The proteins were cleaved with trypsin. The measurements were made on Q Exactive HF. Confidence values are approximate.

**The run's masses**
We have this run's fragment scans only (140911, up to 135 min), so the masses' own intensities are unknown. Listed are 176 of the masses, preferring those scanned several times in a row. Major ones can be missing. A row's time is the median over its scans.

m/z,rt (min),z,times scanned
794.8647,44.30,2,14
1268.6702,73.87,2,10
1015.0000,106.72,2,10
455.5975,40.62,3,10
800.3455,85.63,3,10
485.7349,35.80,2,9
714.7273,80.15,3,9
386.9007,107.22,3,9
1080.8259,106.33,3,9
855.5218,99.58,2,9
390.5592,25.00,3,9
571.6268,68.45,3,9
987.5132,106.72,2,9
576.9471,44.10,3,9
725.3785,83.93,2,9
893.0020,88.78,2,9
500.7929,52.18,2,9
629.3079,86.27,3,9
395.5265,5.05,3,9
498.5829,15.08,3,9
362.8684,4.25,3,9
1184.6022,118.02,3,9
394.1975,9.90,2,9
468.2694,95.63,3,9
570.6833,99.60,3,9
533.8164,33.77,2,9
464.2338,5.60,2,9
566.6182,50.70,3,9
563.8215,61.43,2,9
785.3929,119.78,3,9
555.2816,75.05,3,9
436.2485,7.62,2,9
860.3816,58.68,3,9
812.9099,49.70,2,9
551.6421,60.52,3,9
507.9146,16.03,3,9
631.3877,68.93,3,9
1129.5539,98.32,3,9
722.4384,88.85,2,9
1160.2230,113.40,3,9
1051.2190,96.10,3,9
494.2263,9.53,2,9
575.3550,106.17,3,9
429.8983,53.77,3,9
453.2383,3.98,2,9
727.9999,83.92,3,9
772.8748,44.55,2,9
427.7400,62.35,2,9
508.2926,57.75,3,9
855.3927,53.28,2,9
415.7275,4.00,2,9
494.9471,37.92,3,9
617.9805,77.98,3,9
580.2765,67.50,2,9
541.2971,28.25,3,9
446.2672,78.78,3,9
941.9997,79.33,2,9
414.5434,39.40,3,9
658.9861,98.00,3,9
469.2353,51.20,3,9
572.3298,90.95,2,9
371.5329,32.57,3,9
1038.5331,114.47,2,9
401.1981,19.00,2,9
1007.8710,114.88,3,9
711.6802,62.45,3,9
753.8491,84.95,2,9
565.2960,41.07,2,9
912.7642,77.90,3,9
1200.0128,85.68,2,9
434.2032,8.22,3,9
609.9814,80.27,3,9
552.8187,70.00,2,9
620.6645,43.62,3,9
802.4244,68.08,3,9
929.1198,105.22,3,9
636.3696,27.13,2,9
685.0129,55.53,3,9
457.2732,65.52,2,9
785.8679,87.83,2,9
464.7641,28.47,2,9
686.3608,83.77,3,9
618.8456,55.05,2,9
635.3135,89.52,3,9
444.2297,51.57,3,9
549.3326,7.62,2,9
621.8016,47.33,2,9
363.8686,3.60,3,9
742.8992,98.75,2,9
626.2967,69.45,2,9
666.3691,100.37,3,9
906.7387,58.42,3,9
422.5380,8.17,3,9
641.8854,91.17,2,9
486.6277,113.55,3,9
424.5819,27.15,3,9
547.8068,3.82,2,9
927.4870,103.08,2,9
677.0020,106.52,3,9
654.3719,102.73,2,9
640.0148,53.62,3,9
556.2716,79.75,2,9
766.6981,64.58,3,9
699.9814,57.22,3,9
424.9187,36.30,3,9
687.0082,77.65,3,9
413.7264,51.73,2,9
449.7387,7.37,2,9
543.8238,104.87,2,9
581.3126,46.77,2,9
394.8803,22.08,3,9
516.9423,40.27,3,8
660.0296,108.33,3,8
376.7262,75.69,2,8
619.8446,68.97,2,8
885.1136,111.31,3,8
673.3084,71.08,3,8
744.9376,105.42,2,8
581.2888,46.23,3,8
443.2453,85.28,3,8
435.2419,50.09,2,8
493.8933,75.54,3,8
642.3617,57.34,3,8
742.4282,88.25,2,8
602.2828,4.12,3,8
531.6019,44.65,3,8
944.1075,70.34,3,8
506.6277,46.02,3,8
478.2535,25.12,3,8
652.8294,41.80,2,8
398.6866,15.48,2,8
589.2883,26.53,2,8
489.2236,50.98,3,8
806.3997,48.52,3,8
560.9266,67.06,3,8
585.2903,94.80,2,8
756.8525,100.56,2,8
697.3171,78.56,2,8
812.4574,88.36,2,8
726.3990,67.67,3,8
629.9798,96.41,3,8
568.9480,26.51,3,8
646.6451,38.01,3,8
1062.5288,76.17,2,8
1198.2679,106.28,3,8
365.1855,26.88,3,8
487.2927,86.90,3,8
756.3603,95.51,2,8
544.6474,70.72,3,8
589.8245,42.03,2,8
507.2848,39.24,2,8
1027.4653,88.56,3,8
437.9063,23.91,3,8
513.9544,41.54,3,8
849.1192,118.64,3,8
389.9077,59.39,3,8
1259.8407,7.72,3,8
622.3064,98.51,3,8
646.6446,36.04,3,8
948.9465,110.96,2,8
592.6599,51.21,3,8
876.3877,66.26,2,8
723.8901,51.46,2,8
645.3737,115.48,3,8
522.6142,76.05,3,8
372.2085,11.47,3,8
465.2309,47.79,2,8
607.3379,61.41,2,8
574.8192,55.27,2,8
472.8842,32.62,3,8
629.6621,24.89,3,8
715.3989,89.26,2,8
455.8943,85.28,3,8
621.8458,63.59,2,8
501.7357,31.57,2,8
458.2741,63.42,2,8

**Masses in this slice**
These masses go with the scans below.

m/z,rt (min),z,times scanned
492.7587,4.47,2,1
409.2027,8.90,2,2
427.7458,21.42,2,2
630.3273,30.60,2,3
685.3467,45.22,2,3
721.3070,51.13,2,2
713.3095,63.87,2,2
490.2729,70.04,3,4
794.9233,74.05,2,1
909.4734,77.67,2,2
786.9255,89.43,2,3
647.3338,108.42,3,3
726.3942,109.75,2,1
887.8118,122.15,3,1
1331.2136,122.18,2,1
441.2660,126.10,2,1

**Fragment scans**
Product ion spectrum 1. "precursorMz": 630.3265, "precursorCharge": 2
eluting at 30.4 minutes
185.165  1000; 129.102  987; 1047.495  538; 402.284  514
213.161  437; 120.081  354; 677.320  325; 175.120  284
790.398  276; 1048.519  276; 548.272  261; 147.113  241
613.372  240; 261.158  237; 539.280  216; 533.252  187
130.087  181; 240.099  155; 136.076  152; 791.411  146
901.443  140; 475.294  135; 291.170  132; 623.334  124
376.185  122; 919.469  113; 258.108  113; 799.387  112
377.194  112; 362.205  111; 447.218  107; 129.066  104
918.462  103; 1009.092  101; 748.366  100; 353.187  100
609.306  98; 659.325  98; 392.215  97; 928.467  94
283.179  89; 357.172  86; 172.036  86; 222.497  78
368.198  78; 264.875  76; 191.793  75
Fragment assignments:
147.113	y(1)
261.158	y(2)
548.272	y(5)
677.320	y(6)
790.398	y(7)
918.462	y(8)
1047.495	y(9)
213.161	b(2)
129.102	y(1)-H2O
130.087	y(1)-NH3
901.443	y(8)-NH3
185.165	a(2)
919.469	y(8)+i
Peptide: LVEQLESAENK (0.99)

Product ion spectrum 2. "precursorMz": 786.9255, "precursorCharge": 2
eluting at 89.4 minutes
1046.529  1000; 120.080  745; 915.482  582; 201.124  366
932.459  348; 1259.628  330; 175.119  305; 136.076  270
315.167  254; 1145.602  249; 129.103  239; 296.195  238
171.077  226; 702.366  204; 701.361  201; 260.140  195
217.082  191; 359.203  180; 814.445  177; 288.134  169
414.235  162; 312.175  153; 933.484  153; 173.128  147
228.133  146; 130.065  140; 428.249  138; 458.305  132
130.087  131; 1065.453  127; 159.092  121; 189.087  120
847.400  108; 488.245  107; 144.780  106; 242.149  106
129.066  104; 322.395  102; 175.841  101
Fragment assignments:
175.119	y(1)
359.203	y(3)
488.245	y(4)
701.361	y(6)
814.445	y(7)
915.482	y(8)
1046.529	y(9)
1145.602	y(10)
1259.628	y(11)
201.124	b(2)
428.249	b(4)
296.195	b(3)-H2O
173.128	a(2)
189.087	ES-CO internal
217.082	ES internal
228.133	LN internal
315.167	SLN internal
414.235	SLNV internal
Peptide: ISLNVMTLNVESPR (0.99)

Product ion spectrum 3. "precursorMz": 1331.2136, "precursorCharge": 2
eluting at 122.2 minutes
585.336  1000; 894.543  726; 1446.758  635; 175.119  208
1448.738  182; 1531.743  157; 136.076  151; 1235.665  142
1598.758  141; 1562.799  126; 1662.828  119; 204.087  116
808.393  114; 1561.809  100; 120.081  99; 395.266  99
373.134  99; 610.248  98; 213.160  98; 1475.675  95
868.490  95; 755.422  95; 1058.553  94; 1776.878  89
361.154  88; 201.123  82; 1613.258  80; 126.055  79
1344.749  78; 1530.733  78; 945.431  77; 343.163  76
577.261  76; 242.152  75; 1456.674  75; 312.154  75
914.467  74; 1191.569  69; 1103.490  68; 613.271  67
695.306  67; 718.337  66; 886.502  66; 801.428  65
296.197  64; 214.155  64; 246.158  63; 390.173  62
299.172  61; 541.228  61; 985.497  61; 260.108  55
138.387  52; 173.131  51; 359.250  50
Fragment assignments:
175.119	y(1)
246.158	y(2)
585.336	y(5)
894.543	y(8)
1235.665	y(11)
1446.758	y(13)
1662.828	y(15)
213.160	b(2)
886.502	b(8)
395.266	b(4)-H2O
755.422	b(7)-H2O
868.490	b(8)-H2O
201.123	LS internal
361.154	SIC[Carbamidomethyl] internal
Peptide: VLLSIC[Carbamidomethyl]SLLTDPNPEDPLVPEIAR (0.90)

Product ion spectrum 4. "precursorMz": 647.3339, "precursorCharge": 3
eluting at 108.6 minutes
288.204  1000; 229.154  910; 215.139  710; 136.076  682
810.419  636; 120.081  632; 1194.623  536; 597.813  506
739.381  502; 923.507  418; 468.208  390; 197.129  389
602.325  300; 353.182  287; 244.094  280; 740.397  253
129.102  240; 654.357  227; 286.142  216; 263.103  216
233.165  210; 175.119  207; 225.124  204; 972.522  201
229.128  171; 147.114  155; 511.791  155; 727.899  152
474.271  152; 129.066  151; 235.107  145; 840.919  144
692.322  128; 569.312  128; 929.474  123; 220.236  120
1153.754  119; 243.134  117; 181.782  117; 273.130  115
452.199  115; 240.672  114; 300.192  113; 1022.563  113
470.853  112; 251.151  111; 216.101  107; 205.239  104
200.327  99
Fragment assignments:
175.119	y(1)
288.204	y(2)
474.271	y(4)
602.325	y(5)
739.381	y(6)
810.419	y(7)
923.507	y(8)
1022.563	y(9)
511.791	y(9)^2
569.312	y(10)^2
1194.623	y(11)
597.813	y(11)^2
654.357	y(12)^2
727.899	y(13)^2
243.134	b(2)
840.919	y(15)-NH3^2
225.124	b(2)-H2O
353.182	b(3)-H2O
468.208	b(4)-H2O
215.139	a(2)
235.107	DF-CO internal
244.094	QD internal
263.103	DF internal
286.142	LGD internal
120.081	immonium F
Peptide: ELQDFLGDVIAHQADLR (0.99)

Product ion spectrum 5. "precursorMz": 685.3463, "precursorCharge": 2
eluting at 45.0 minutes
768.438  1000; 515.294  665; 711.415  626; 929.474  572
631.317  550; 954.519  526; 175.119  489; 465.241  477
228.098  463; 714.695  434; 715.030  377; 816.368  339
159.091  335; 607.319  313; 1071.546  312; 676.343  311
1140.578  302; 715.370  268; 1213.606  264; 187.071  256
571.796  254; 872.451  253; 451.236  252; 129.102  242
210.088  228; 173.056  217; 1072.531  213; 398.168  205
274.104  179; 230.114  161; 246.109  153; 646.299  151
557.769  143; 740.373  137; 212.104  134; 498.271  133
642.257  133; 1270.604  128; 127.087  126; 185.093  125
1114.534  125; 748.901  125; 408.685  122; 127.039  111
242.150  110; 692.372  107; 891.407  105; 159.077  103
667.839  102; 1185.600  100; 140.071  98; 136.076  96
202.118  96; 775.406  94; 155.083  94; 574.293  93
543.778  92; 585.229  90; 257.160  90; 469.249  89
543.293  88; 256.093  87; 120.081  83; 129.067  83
Fragment assignments:
175.119	y(1)
515.294	y(5)
711.415	y(7)
768.438	y(8)
954.519	y(9)
1140.578	y(11)
230.114	b(2)
498.271	y(5)-NH3
469.249	y(9)-NH3^2
212.104	b(2)-H2O
398.168	b(4)-H2O
585.229	b(5)-NH3
642.257	b(6)-NH3
202.118	a(2)
676.343	parent-H2O^2
159.091	immonium W
Peptide: QTGEWGPVPATAR (0.99)

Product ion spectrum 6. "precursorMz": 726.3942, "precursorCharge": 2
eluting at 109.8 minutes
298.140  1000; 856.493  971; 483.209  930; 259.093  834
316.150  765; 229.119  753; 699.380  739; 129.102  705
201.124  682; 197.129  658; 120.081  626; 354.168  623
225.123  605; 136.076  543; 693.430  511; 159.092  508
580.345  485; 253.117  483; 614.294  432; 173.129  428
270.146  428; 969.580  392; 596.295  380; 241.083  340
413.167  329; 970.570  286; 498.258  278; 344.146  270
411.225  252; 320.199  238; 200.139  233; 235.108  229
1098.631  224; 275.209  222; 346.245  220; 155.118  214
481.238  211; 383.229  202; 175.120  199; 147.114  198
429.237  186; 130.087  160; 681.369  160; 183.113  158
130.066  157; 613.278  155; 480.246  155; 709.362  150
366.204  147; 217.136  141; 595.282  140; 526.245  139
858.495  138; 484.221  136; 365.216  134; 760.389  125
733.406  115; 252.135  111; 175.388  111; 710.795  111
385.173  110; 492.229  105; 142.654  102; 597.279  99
Fragment assignments:
147.114	y(1)
275.209	y(2)
346.245	y(3)
580.345	y(5)
693.430	y(6)
856.493	y(7)
969.580	y(8)
1098.631	y(9)
225.123	b(2)
354.168	b(3)
483.209	b(4)
596.295	b(5)
129.102	y(1)-H2O
130.087	y(1)-NH3
197.129	a(2)
120.081	immonium F
136.076	immonium Y
Peptide: [Gln->pyro-Glu]-QIEELYLSFAKK (0.99)

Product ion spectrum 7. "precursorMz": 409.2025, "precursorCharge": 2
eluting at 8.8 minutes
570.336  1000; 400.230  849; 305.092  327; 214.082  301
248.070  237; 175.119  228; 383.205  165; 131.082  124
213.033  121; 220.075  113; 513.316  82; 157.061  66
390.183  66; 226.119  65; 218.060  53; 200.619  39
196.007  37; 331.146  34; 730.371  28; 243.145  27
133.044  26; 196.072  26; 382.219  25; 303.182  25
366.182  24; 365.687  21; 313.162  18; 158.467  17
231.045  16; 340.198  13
Fragment assignments: no ion series assigned
Peptide: unidentified

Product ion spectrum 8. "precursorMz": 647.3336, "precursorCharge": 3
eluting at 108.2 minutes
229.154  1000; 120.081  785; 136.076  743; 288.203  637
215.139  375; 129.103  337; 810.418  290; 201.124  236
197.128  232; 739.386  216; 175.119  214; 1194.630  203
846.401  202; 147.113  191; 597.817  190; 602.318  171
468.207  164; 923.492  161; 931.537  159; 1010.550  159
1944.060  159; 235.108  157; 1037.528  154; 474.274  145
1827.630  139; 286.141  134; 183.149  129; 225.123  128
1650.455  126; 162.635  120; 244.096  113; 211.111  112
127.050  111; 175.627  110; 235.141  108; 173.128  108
The same precursor as scan 4 and at about the same time. Recurring here: scan 4's y(2), y(4), y(5), y(6), y(7), y(8), y(11) and y(11)^2.
Fragment assignments:
175.119	y(1)
288.203	y(2)
474.274	y(4)
602.318	y(5)
739.386	y(6)
810.418	y(7)
923.492	y(8)
1194.630	y(11)
597.817	y(11)^2
225.123	b(2)-H2O
468.207	b(4)-H2O
215.139	a(2)
286.141	LGD internal
120.081	immonium F
Peptide: ELQDFLGDVIAHQADLR (0.99)

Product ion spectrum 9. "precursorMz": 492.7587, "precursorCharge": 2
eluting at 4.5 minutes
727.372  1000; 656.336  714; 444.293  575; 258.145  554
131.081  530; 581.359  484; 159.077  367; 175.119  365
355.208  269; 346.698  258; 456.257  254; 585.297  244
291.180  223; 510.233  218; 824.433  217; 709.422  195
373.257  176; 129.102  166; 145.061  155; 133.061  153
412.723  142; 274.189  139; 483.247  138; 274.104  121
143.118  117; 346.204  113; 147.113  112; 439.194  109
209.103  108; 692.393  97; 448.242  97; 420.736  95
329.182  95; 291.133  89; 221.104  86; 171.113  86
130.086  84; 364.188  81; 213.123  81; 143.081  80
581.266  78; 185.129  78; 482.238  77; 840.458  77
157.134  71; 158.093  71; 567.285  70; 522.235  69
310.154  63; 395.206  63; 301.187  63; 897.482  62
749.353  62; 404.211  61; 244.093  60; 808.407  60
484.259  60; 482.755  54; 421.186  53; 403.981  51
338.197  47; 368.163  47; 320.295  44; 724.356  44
Fragment assignments:
147.113	y(1)
355.208	y(3)
456.257	y(4)
585.297	y(5)
656.336	y(6)
727.372	y(7)
364.188	y(7)^2
840.458	y(8)
420.736	y(8)^2
897.482	y(9)
145.061	b(2)
258.145	b(3)
329.182	b(4)
129.102	y(1)-H2O
130.086	y(1)-NH3
567.285	y(5)-H2O
749.353	b(8)-H2O
301.187	a(4)
439.194	AETH internal
Peptide: SGLAAETHAK (0.99)

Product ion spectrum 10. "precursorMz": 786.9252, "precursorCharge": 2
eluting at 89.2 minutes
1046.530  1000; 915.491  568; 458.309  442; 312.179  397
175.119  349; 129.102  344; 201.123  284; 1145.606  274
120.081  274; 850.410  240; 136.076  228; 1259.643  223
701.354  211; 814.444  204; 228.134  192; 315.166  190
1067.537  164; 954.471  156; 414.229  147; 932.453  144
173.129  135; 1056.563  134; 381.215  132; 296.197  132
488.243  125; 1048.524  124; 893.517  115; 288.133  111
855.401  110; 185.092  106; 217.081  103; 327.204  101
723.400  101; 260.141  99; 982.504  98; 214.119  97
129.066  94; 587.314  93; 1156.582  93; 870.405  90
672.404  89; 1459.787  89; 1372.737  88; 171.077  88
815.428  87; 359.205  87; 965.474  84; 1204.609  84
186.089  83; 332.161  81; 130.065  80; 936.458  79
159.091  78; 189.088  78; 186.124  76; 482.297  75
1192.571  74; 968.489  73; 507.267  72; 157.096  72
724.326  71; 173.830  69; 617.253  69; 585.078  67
Same precursor as scan 2 and at about the same time. Recurring here: scan 2's y(3), y(4), y(6), y(7), y(8), y(9), y(10) and y(11).
Fragment assignments:
175.119	y(1)
359.205	y(3)
488.243	y(4)
587.314	y(5)
701.354	y(6)
814.444	y(7)
915.491	y(8)
1046.530	y(9)
1145.606	y(10)
1259.643	y(11)
1372.737	y(12)
201.123	b(2)
296.197	b(3)-H2O
173.129	a(2)
315.166	SLN internal
327.204	LNV internal
Peptide: ISLNVMTLNVESPR (0.99)

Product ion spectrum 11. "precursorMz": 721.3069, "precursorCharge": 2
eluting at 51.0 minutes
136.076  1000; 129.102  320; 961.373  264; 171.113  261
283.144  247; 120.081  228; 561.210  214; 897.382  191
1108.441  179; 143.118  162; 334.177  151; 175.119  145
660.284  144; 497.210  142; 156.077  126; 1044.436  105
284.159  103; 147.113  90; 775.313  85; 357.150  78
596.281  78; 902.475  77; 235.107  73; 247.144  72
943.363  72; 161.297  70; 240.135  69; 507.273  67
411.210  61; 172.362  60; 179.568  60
Fragment assignments:
156.077	y(1)
357.150	y(3)
561.210	y(5)
660.284	y(6)
775.313	y(7)
961.373	y(9)
1108.441	y(10)
171.113	b(2)
334.177	b(3)
497.210	y(5)-CH4SO
596.281	y(6)-CH4SO
943.363	y(9)-H2O
1044.436	y(10)-CH4SO
143.118	a(2)
235.107	AY internal
120.081	immonium F
136.076	immonium Y
Peptide: VAYFGEDVGM[Oxidation]NSH (0.99)

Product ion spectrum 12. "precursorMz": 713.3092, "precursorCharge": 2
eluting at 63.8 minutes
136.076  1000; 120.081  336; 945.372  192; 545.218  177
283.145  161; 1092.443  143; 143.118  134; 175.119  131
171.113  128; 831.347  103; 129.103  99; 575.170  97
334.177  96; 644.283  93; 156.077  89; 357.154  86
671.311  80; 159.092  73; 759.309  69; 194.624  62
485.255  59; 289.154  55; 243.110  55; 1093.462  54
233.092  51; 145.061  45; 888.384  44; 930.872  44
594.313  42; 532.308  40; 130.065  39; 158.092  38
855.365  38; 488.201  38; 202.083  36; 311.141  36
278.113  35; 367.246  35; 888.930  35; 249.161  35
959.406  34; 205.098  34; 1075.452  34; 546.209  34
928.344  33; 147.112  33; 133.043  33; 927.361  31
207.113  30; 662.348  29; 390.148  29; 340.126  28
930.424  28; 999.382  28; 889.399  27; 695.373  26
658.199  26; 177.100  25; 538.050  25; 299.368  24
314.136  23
Compared with scan 11, this peptide measures about 16.00 Da lighter. Recurring here: that scan's b(2), b(3), y(1) and y(3). Shifted by that mass: scan 11's y(5) to 545.218, y(6) to 644.283, y(7) to 759.309, y(9) to 945.372, y(10) to 1092.443.
Fragment assignments:
156.077	y(1)
243.110	y(2)
357.154	y(3)
488.201	y(4)
545.218	y(5)
644.283	y(6)
759.309	y(7)
945.372	y(9)
1092.443	y(10)
171.113	b(2)
334.177	b(3)
340.126	y(3)-NH3
314.136	y(6)-NH3^2
927.361	y(9)-H2O
928.344	y(9)-NH3
143.118	a(2)
202.083	NS internal
205.098	FG internal
283.145	YF-CO internal
311.141	YF internal
390.148	GMNS internal
120.081	immonium F
136.076	immonium Y
Peptide: VAYFGEDVGMNSH (0.99)

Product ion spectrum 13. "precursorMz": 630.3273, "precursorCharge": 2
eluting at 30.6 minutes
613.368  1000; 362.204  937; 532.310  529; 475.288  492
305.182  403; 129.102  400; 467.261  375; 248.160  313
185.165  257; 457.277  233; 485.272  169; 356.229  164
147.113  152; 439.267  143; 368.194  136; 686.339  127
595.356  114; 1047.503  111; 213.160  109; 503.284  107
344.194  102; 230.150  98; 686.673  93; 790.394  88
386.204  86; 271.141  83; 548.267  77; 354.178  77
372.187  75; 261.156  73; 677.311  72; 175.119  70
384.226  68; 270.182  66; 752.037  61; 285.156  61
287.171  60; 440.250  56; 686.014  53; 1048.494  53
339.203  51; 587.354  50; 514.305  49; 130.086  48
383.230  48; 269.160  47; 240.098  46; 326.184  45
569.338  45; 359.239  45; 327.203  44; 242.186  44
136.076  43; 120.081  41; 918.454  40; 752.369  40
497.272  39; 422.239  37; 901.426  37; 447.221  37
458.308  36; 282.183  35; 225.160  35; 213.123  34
Same precursor as scan 1 and at about the same time. The peaks in common include that scan's b(2), y(1), y(2), y(5), y(6), y(7), y(8) and y(9).
Fragment assignments:
147.113	y(1)
261.156	y(2)
548.267	y(5)
677.311	y(6)
790.394	y(7)
918.454	y(8)
1047.503	y(9)
213.160	b(2)
129.102	y(1)-H2O
130.086	y(1)-NH3
372.187	y(3)-H2O
901.426	y(8)-NH3
185.165	a(2)
Peptide: LVEQLESAENK (0.90)

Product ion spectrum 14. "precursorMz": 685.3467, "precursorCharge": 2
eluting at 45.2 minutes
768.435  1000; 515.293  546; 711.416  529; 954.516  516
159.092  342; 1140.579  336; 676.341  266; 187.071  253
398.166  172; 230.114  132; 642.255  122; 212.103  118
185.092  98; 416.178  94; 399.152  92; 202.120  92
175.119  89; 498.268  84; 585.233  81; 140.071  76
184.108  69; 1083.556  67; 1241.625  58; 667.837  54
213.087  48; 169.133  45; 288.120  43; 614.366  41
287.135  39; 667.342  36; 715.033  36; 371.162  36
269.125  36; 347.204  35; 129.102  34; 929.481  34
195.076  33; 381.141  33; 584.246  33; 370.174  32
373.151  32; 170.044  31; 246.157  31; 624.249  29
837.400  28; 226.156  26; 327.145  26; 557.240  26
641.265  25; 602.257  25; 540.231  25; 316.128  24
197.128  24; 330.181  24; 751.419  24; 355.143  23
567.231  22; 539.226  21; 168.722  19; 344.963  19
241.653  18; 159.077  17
Same precursor as scan 5 and at about the same time. Recurring here: scan 5's b(2), y(1), y(5), y(7), y(8), y(9) and y(11).
Fragment assignments:
175.119	y(1)
246.157	y(2)
347.204	y(3)
515.293	y(5)
614.366	y(6)
711.416	y(7)
768.435	y(8)
954.516	y(9)
1083.556	y(10)
1140.579	y(11)
1241.625	y(12)
230.114	b(2)
287.135	b(3)
416.178	b(4)
602.257	b(5)
330.181	y(3)-NH3
498.268	y(5)-NH3
212.103	b(2)-H2O
213.087	b(2)-NH3
269.125	b(3)-H2O
398.166	b(4)-H2O
399.152	b(4)-NH3
584.246	b(5)-H2O
585.233	b(5)-NH3
641.265	b(6)-H2O
642.255	b(6)-NH3
202.120	a(2)
676.341	parent-H2O^2
159.077	TG internal
169.133	PV-CO internal
187.071	GE internal
197.128	PV internal
288.120	TGE internal
316.128	EW internal
373.151	GEW internal
159.092	immonium W
Peptide: QTGEWGPVPATAR (0.99)

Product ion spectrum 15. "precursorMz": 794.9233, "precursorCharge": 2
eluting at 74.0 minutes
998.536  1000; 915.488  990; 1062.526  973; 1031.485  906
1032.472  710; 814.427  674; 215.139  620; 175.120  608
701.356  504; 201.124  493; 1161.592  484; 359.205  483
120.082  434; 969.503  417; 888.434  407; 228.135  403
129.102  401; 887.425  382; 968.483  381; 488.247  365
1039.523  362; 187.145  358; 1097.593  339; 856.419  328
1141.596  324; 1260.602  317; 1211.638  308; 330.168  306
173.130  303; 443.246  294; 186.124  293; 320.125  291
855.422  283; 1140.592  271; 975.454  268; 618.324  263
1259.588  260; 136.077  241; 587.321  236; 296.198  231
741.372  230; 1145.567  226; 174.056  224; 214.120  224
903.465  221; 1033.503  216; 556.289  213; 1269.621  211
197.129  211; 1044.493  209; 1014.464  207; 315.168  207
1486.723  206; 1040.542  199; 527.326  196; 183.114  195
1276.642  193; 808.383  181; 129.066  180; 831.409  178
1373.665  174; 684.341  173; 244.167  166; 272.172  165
Relative to scan 2, the neutral mass is about 16.00 Da heavier. Shared peaks include that scan's b(2), y(1), y(3), y(4), y(6), y(7) and y(8). Moved by the same mass: scan 2's y(9) to 1062.526, y(10) to 1161.592.
Fragment assignments:
175.120	y(1)
272.172	y(2)
359.205	y(3)
488.247	y(4)
587.321	y(5)
701.356	y(6)
814.427	y(7)
915.488	y(8)
1062.526	y(9)
1161.592	y(10)
201.124	b(2)
527.326	b(5)
684.341	y(6)-NH3
1097.593	y(10)-CH4SO
1211.638	y(11)-CH4SO
183.114	b(2)-H2O
296.198	b(3)-H2O
173.130	a(2)
315.168	SLN internal
Peptide: ISLNVM[Oxidation]TLNVESPR (0.99)

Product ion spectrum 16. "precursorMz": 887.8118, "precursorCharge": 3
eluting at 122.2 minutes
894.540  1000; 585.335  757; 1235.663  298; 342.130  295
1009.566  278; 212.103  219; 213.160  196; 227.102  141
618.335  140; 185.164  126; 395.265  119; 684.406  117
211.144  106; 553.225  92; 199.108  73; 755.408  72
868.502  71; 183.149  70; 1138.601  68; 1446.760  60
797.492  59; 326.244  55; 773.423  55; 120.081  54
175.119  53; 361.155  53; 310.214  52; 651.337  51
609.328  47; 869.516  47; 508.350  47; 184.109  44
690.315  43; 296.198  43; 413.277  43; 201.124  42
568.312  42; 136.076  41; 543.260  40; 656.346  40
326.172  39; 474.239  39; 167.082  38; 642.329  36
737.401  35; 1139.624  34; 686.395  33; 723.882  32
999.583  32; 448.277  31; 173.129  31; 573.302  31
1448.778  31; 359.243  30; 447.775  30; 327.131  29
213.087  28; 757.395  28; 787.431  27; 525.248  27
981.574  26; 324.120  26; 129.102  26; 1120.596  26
Same neutral mass as scan 3, in a different charge state and at about the same time. The peaks in common include scan 3's b(2), y(1), y(5), y(8), y(11) and y(13).
Fragment assignments:
175.119	y(1)
359.243	y(3)
585.335	y(5)
684.406	y(6)
797.492	y(7)
894.540	y(8)
447.775	y(8)^2
1009.566	y(9)
1138.601	y(10)
1235.663	y(11)
618.335	y(11)^2
1446.760	y(13)
723.882	y(13)^2
213.160	b(2)
326.244	b(3)
413.277	b(4)
686.395	b(6)
773.423	b(7)
999.583	b(9)
568.312	y(5)-NH3
1120.596	y(10)-H2O
609.328	y(11)-H2O^2
395.265	b(4)-H2O
508.350	b(5)-H2O
755.408	b(7)-H2O
868.502	b(8)-H2O
981.574	b(9)-H2O
185.164	a(2)
173.129	LS-CO internal
183.149	PL-CO internal
184.109	PN-CO internal
199.108	PE-CO internal
201.124	LS internal
211.144	PL internal
212.103	PN internal
213.087	DP internal
227.102	PE internal
310.214	PLV internal
324.120	PED-H2O internal
326.172	DPL internal
327.131	DPN internal
342.130	PED internal
361.155	SIC[Carbamidomethyl] internal
474.239	LSIC[Carbamidomethyl] internal
553.225	PNPED internal
651.337	PEDPLV internal
448.277	y(8)^2+i
Peptide: VLLSIC[Carbamidomethyl]SLLTDPNPEDPLVPEIAR (0.99)

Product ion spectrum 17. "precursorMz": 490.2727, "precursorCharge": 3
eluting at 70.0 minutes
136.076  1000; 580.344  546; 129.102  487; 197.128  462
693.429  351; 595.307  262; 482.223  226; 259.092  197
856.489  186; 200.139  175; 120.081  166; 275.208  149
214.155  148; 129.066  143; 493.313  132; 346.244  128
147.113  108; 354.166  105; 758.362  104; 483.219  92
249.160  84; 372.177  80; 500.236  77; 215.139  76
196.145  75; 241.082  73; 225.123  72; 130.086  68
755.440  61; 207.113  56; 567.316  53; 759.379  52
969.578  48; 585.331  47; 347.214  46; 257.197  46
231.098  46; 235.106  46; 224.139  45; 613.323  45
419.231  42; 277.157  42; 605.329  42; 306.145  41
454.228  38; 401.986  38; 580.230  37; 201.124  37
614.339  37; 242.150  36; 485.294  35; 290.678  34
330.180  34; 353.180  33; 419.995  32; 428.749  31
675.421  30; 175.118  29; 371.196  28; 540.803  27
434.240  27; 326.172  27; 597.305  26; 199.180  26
Relative to scan 6, the neutral mass is about 17.02 Da heavier. The peaks in common include scan 6's y(1), y(2), y(3), y(5), y(6), y(7) and y(8). Moved by the same mass: scan 6's b(2) to 242.150, b(3) to 371.196, b(4) to 500.236, b(5) to 613.323.
Fragment assignments:
147.113	y(1)
275.208	y(2)
346.244	y(3)
493.313	y(4)
580.344	y(5)
290.678	y(5)^2
693.429	y(6)
347.214	y(6)^2
856.489	y(7)
428.749	y(7)^2
969.578	y(8)
485.294	y(8)^2
614.339	y(10)^2
242.150	b(2)
371.196	b(3)
500.236	b(4)
613.323	b(5)
129.102	y(1)-H2O
130.086	y(1)-NH3
257.197	y(2)-H2O
675.421	y(6)-H2O
540.803	y(9)-H2O^2
605.329	y(10)-H2O^2
224.139	b(2)-H2O
225.123	b(2)-NH3
353.180	b(3)-H2O
354.166	b(3)-NH3
482.223	b(4)-H2O
595.307	b(5)-H2O
758.362	b(6)-H2O
214.155	a(2)
200.139	AK internal
201.124	LS internal
207.113	SF-CO internal
231.098	EE-CO internal
235.106	SF internal
241.082	EE-H2O internal
249.160	LY-CO internal
259.092	EE internal
277.157	LY internal
306.145	SFA internal
372.177	IEE internal
419.231	LSFA internal
434.240	SFAK internal
120.081	immonium F
136.076	immonium Y
Peptide: QIEELYLSFAKK (0.99)

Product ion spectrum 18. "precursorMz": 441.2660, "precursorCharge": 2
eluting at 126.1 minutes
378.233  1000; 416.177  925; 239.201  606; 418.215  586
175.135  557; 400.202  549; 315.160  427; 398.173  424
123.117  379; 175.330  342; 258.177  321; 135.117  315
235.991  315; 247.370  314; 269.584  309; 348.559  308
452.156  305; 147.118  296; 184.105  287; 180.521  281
Fragment assignments:
378.233	y(3)
Peptide: FRVTVFL (0.60)

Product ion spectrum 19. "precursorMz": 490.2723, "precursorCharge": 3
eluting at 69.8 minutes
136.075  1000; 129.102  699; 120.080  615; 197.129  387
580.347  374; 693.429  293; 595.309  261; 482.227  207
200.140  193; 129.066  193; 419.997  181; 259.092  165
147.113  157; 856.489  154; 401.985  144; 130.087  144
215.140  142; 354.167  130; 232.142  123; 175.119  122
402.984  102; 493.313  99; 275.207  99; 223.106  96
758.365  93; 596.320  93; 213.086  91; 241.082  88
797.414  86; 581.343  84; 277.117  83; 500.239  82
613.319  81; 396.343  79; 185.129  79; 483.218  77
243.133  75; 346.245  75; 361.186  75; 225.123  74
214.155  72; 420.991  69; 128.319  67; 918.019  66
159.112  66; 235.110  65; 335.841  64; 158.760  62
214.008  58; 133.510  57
The same precursor as scan 17 and at about the same time. Shared peaks include that scan's b(5), y(1), y(2), y(3), y(4), y(5), y(6) and y(7).
Fragment assignments:
147.113	y(1)
275.207	y(2)
346.245	y(3)
493.313	y(4)
580.347	y(5)
693.429	y(6)
856.489	y(7)
500.239	b(4)
613.319	b(5)
129.102	y(1)-H2O
130.087	y(1)-NH3
225.123	b(2)-NH3
354.167	b(3)-NH3
482.227	b(4)-H2O
595.309	b(5)-H2O
758.365	b(6)-H2O
214.155	a(2)
200.140	AK internal
215.140	IE-CO internal
241.082	EE-H2O internal
243.133	IE internal
259.092	EE internal
120.080	immonium F
136.075	immonium Y
Peptide: QIEELYLSFAKK (0.99)

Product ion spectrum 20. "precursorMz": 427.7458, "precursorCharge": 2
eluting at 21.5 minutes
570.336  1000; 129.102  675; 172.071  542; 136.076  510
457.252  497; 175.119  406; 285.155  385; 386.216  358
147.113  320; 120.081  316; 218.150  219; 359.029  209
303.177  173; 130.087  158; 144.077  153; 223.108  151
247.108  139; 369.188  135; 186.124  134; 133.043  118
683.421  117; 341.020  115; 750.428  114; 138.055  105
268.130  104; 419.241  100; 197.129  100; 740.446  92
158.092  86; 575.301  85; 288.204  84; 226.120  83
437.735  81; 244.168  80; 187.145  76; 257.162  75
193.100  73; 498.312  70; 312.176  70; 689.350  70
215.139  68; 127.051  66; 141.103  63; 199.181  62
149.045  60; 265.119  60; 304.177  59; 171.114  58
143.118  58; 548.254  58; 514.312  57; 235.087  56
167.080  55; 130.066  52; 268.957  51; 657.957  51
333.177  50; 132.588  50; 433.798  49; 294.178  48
Fragment assignments:
175.119	y(1)
386.216	y(3)
457.252	y(4)
570.336	y(5)
683.421	y(6)
740.446	y(7)
172.071	b(2)
285.155	b(3)
158.092	y(1)-NH3
369.188	y(3)-NH3
268.130	b(3)-NH3
144.077	a(2)
257.162	a(3)
143.118	GL-CO internal
171.114	GL internal
Peptide: NGLLAPNR (0.99)

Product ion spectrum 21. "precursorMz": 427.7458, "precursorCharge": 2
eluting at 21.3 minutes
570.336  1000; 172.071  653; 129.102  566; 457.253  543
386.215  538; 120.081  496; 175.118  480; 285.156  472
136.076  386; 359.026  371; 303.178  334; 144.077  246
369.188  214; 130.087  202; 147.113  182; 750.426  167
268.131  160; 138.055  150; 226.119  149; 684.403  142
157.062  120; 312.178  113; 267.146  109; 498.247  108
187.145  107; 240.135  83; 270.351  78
Same precursor as scan 20 and at about the same time. Shared peaks include that scan's b(2), b(3), y(1), y(3), y(4) and y(5).
Fragment assignments:
175.118	y(1)
386.215	y(3)
457.253	y(4)
570.336	y(5)
172.071	b(2)
285.156	b(3)
369.188	y(3)-NH3
267.146	b(3)-H2O
268.131	b(3)-NH3
144.077	a(2)
Peptide: NGLLAPNR (0.95)

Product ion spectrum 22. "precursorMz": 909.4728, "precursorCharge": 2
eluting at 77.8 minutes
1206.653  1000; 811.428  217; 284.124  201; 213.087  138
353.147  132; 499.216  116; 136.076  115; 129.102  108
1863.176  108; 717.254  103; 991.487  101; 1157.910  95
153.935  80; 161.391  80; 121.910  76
Fragment assignments:
1206.653	y(10)
213.087	b(2)
284.124	b(3)
499.216	b(5)
129.102	y(1)-H2O
Peptide: [Gln->pyro-Glu]-QTATNIFLNVDRLSDK (0.90)

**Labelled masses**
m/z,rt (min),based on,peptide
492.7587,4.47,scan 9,SGLAAETHAK
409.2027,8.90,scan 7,unknown
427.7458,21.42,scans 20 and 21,NGLLAPNR
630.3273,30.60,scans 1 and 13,LVEQLESAENK
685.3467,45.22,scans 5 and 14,QTGEWGPVPATAR
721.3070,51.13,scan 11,VAYFGEDVGM[Oxidation]NSH
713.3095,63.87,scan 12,VAYFGEDVGMNSH
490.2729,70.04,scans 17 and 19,QIEELYLSFAKK
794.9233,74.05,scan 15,ISLNVM[Oxidation]TLNVESPR
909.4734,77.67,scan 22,[Gln->pyro-Glu]-QTATNIFLNVDRLSDK
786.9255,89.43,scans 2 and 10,ISLNVMTLNVESPR
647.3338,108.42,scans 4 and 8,ELQDFLGDVIAHQADLR
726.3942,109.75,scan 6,[Gln->pyro-Glu]-QIEELYLSFAKK
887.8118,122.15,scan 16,VLLSIC[Carbamidomethyl]SLLTDPNPEDPLVPEIAR
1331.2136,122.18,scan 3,VLLSIC[Carbamidomethyl]SLLTDPNPEDPLVPEIAR
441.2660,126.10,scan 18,FRVTVFL (uncertain)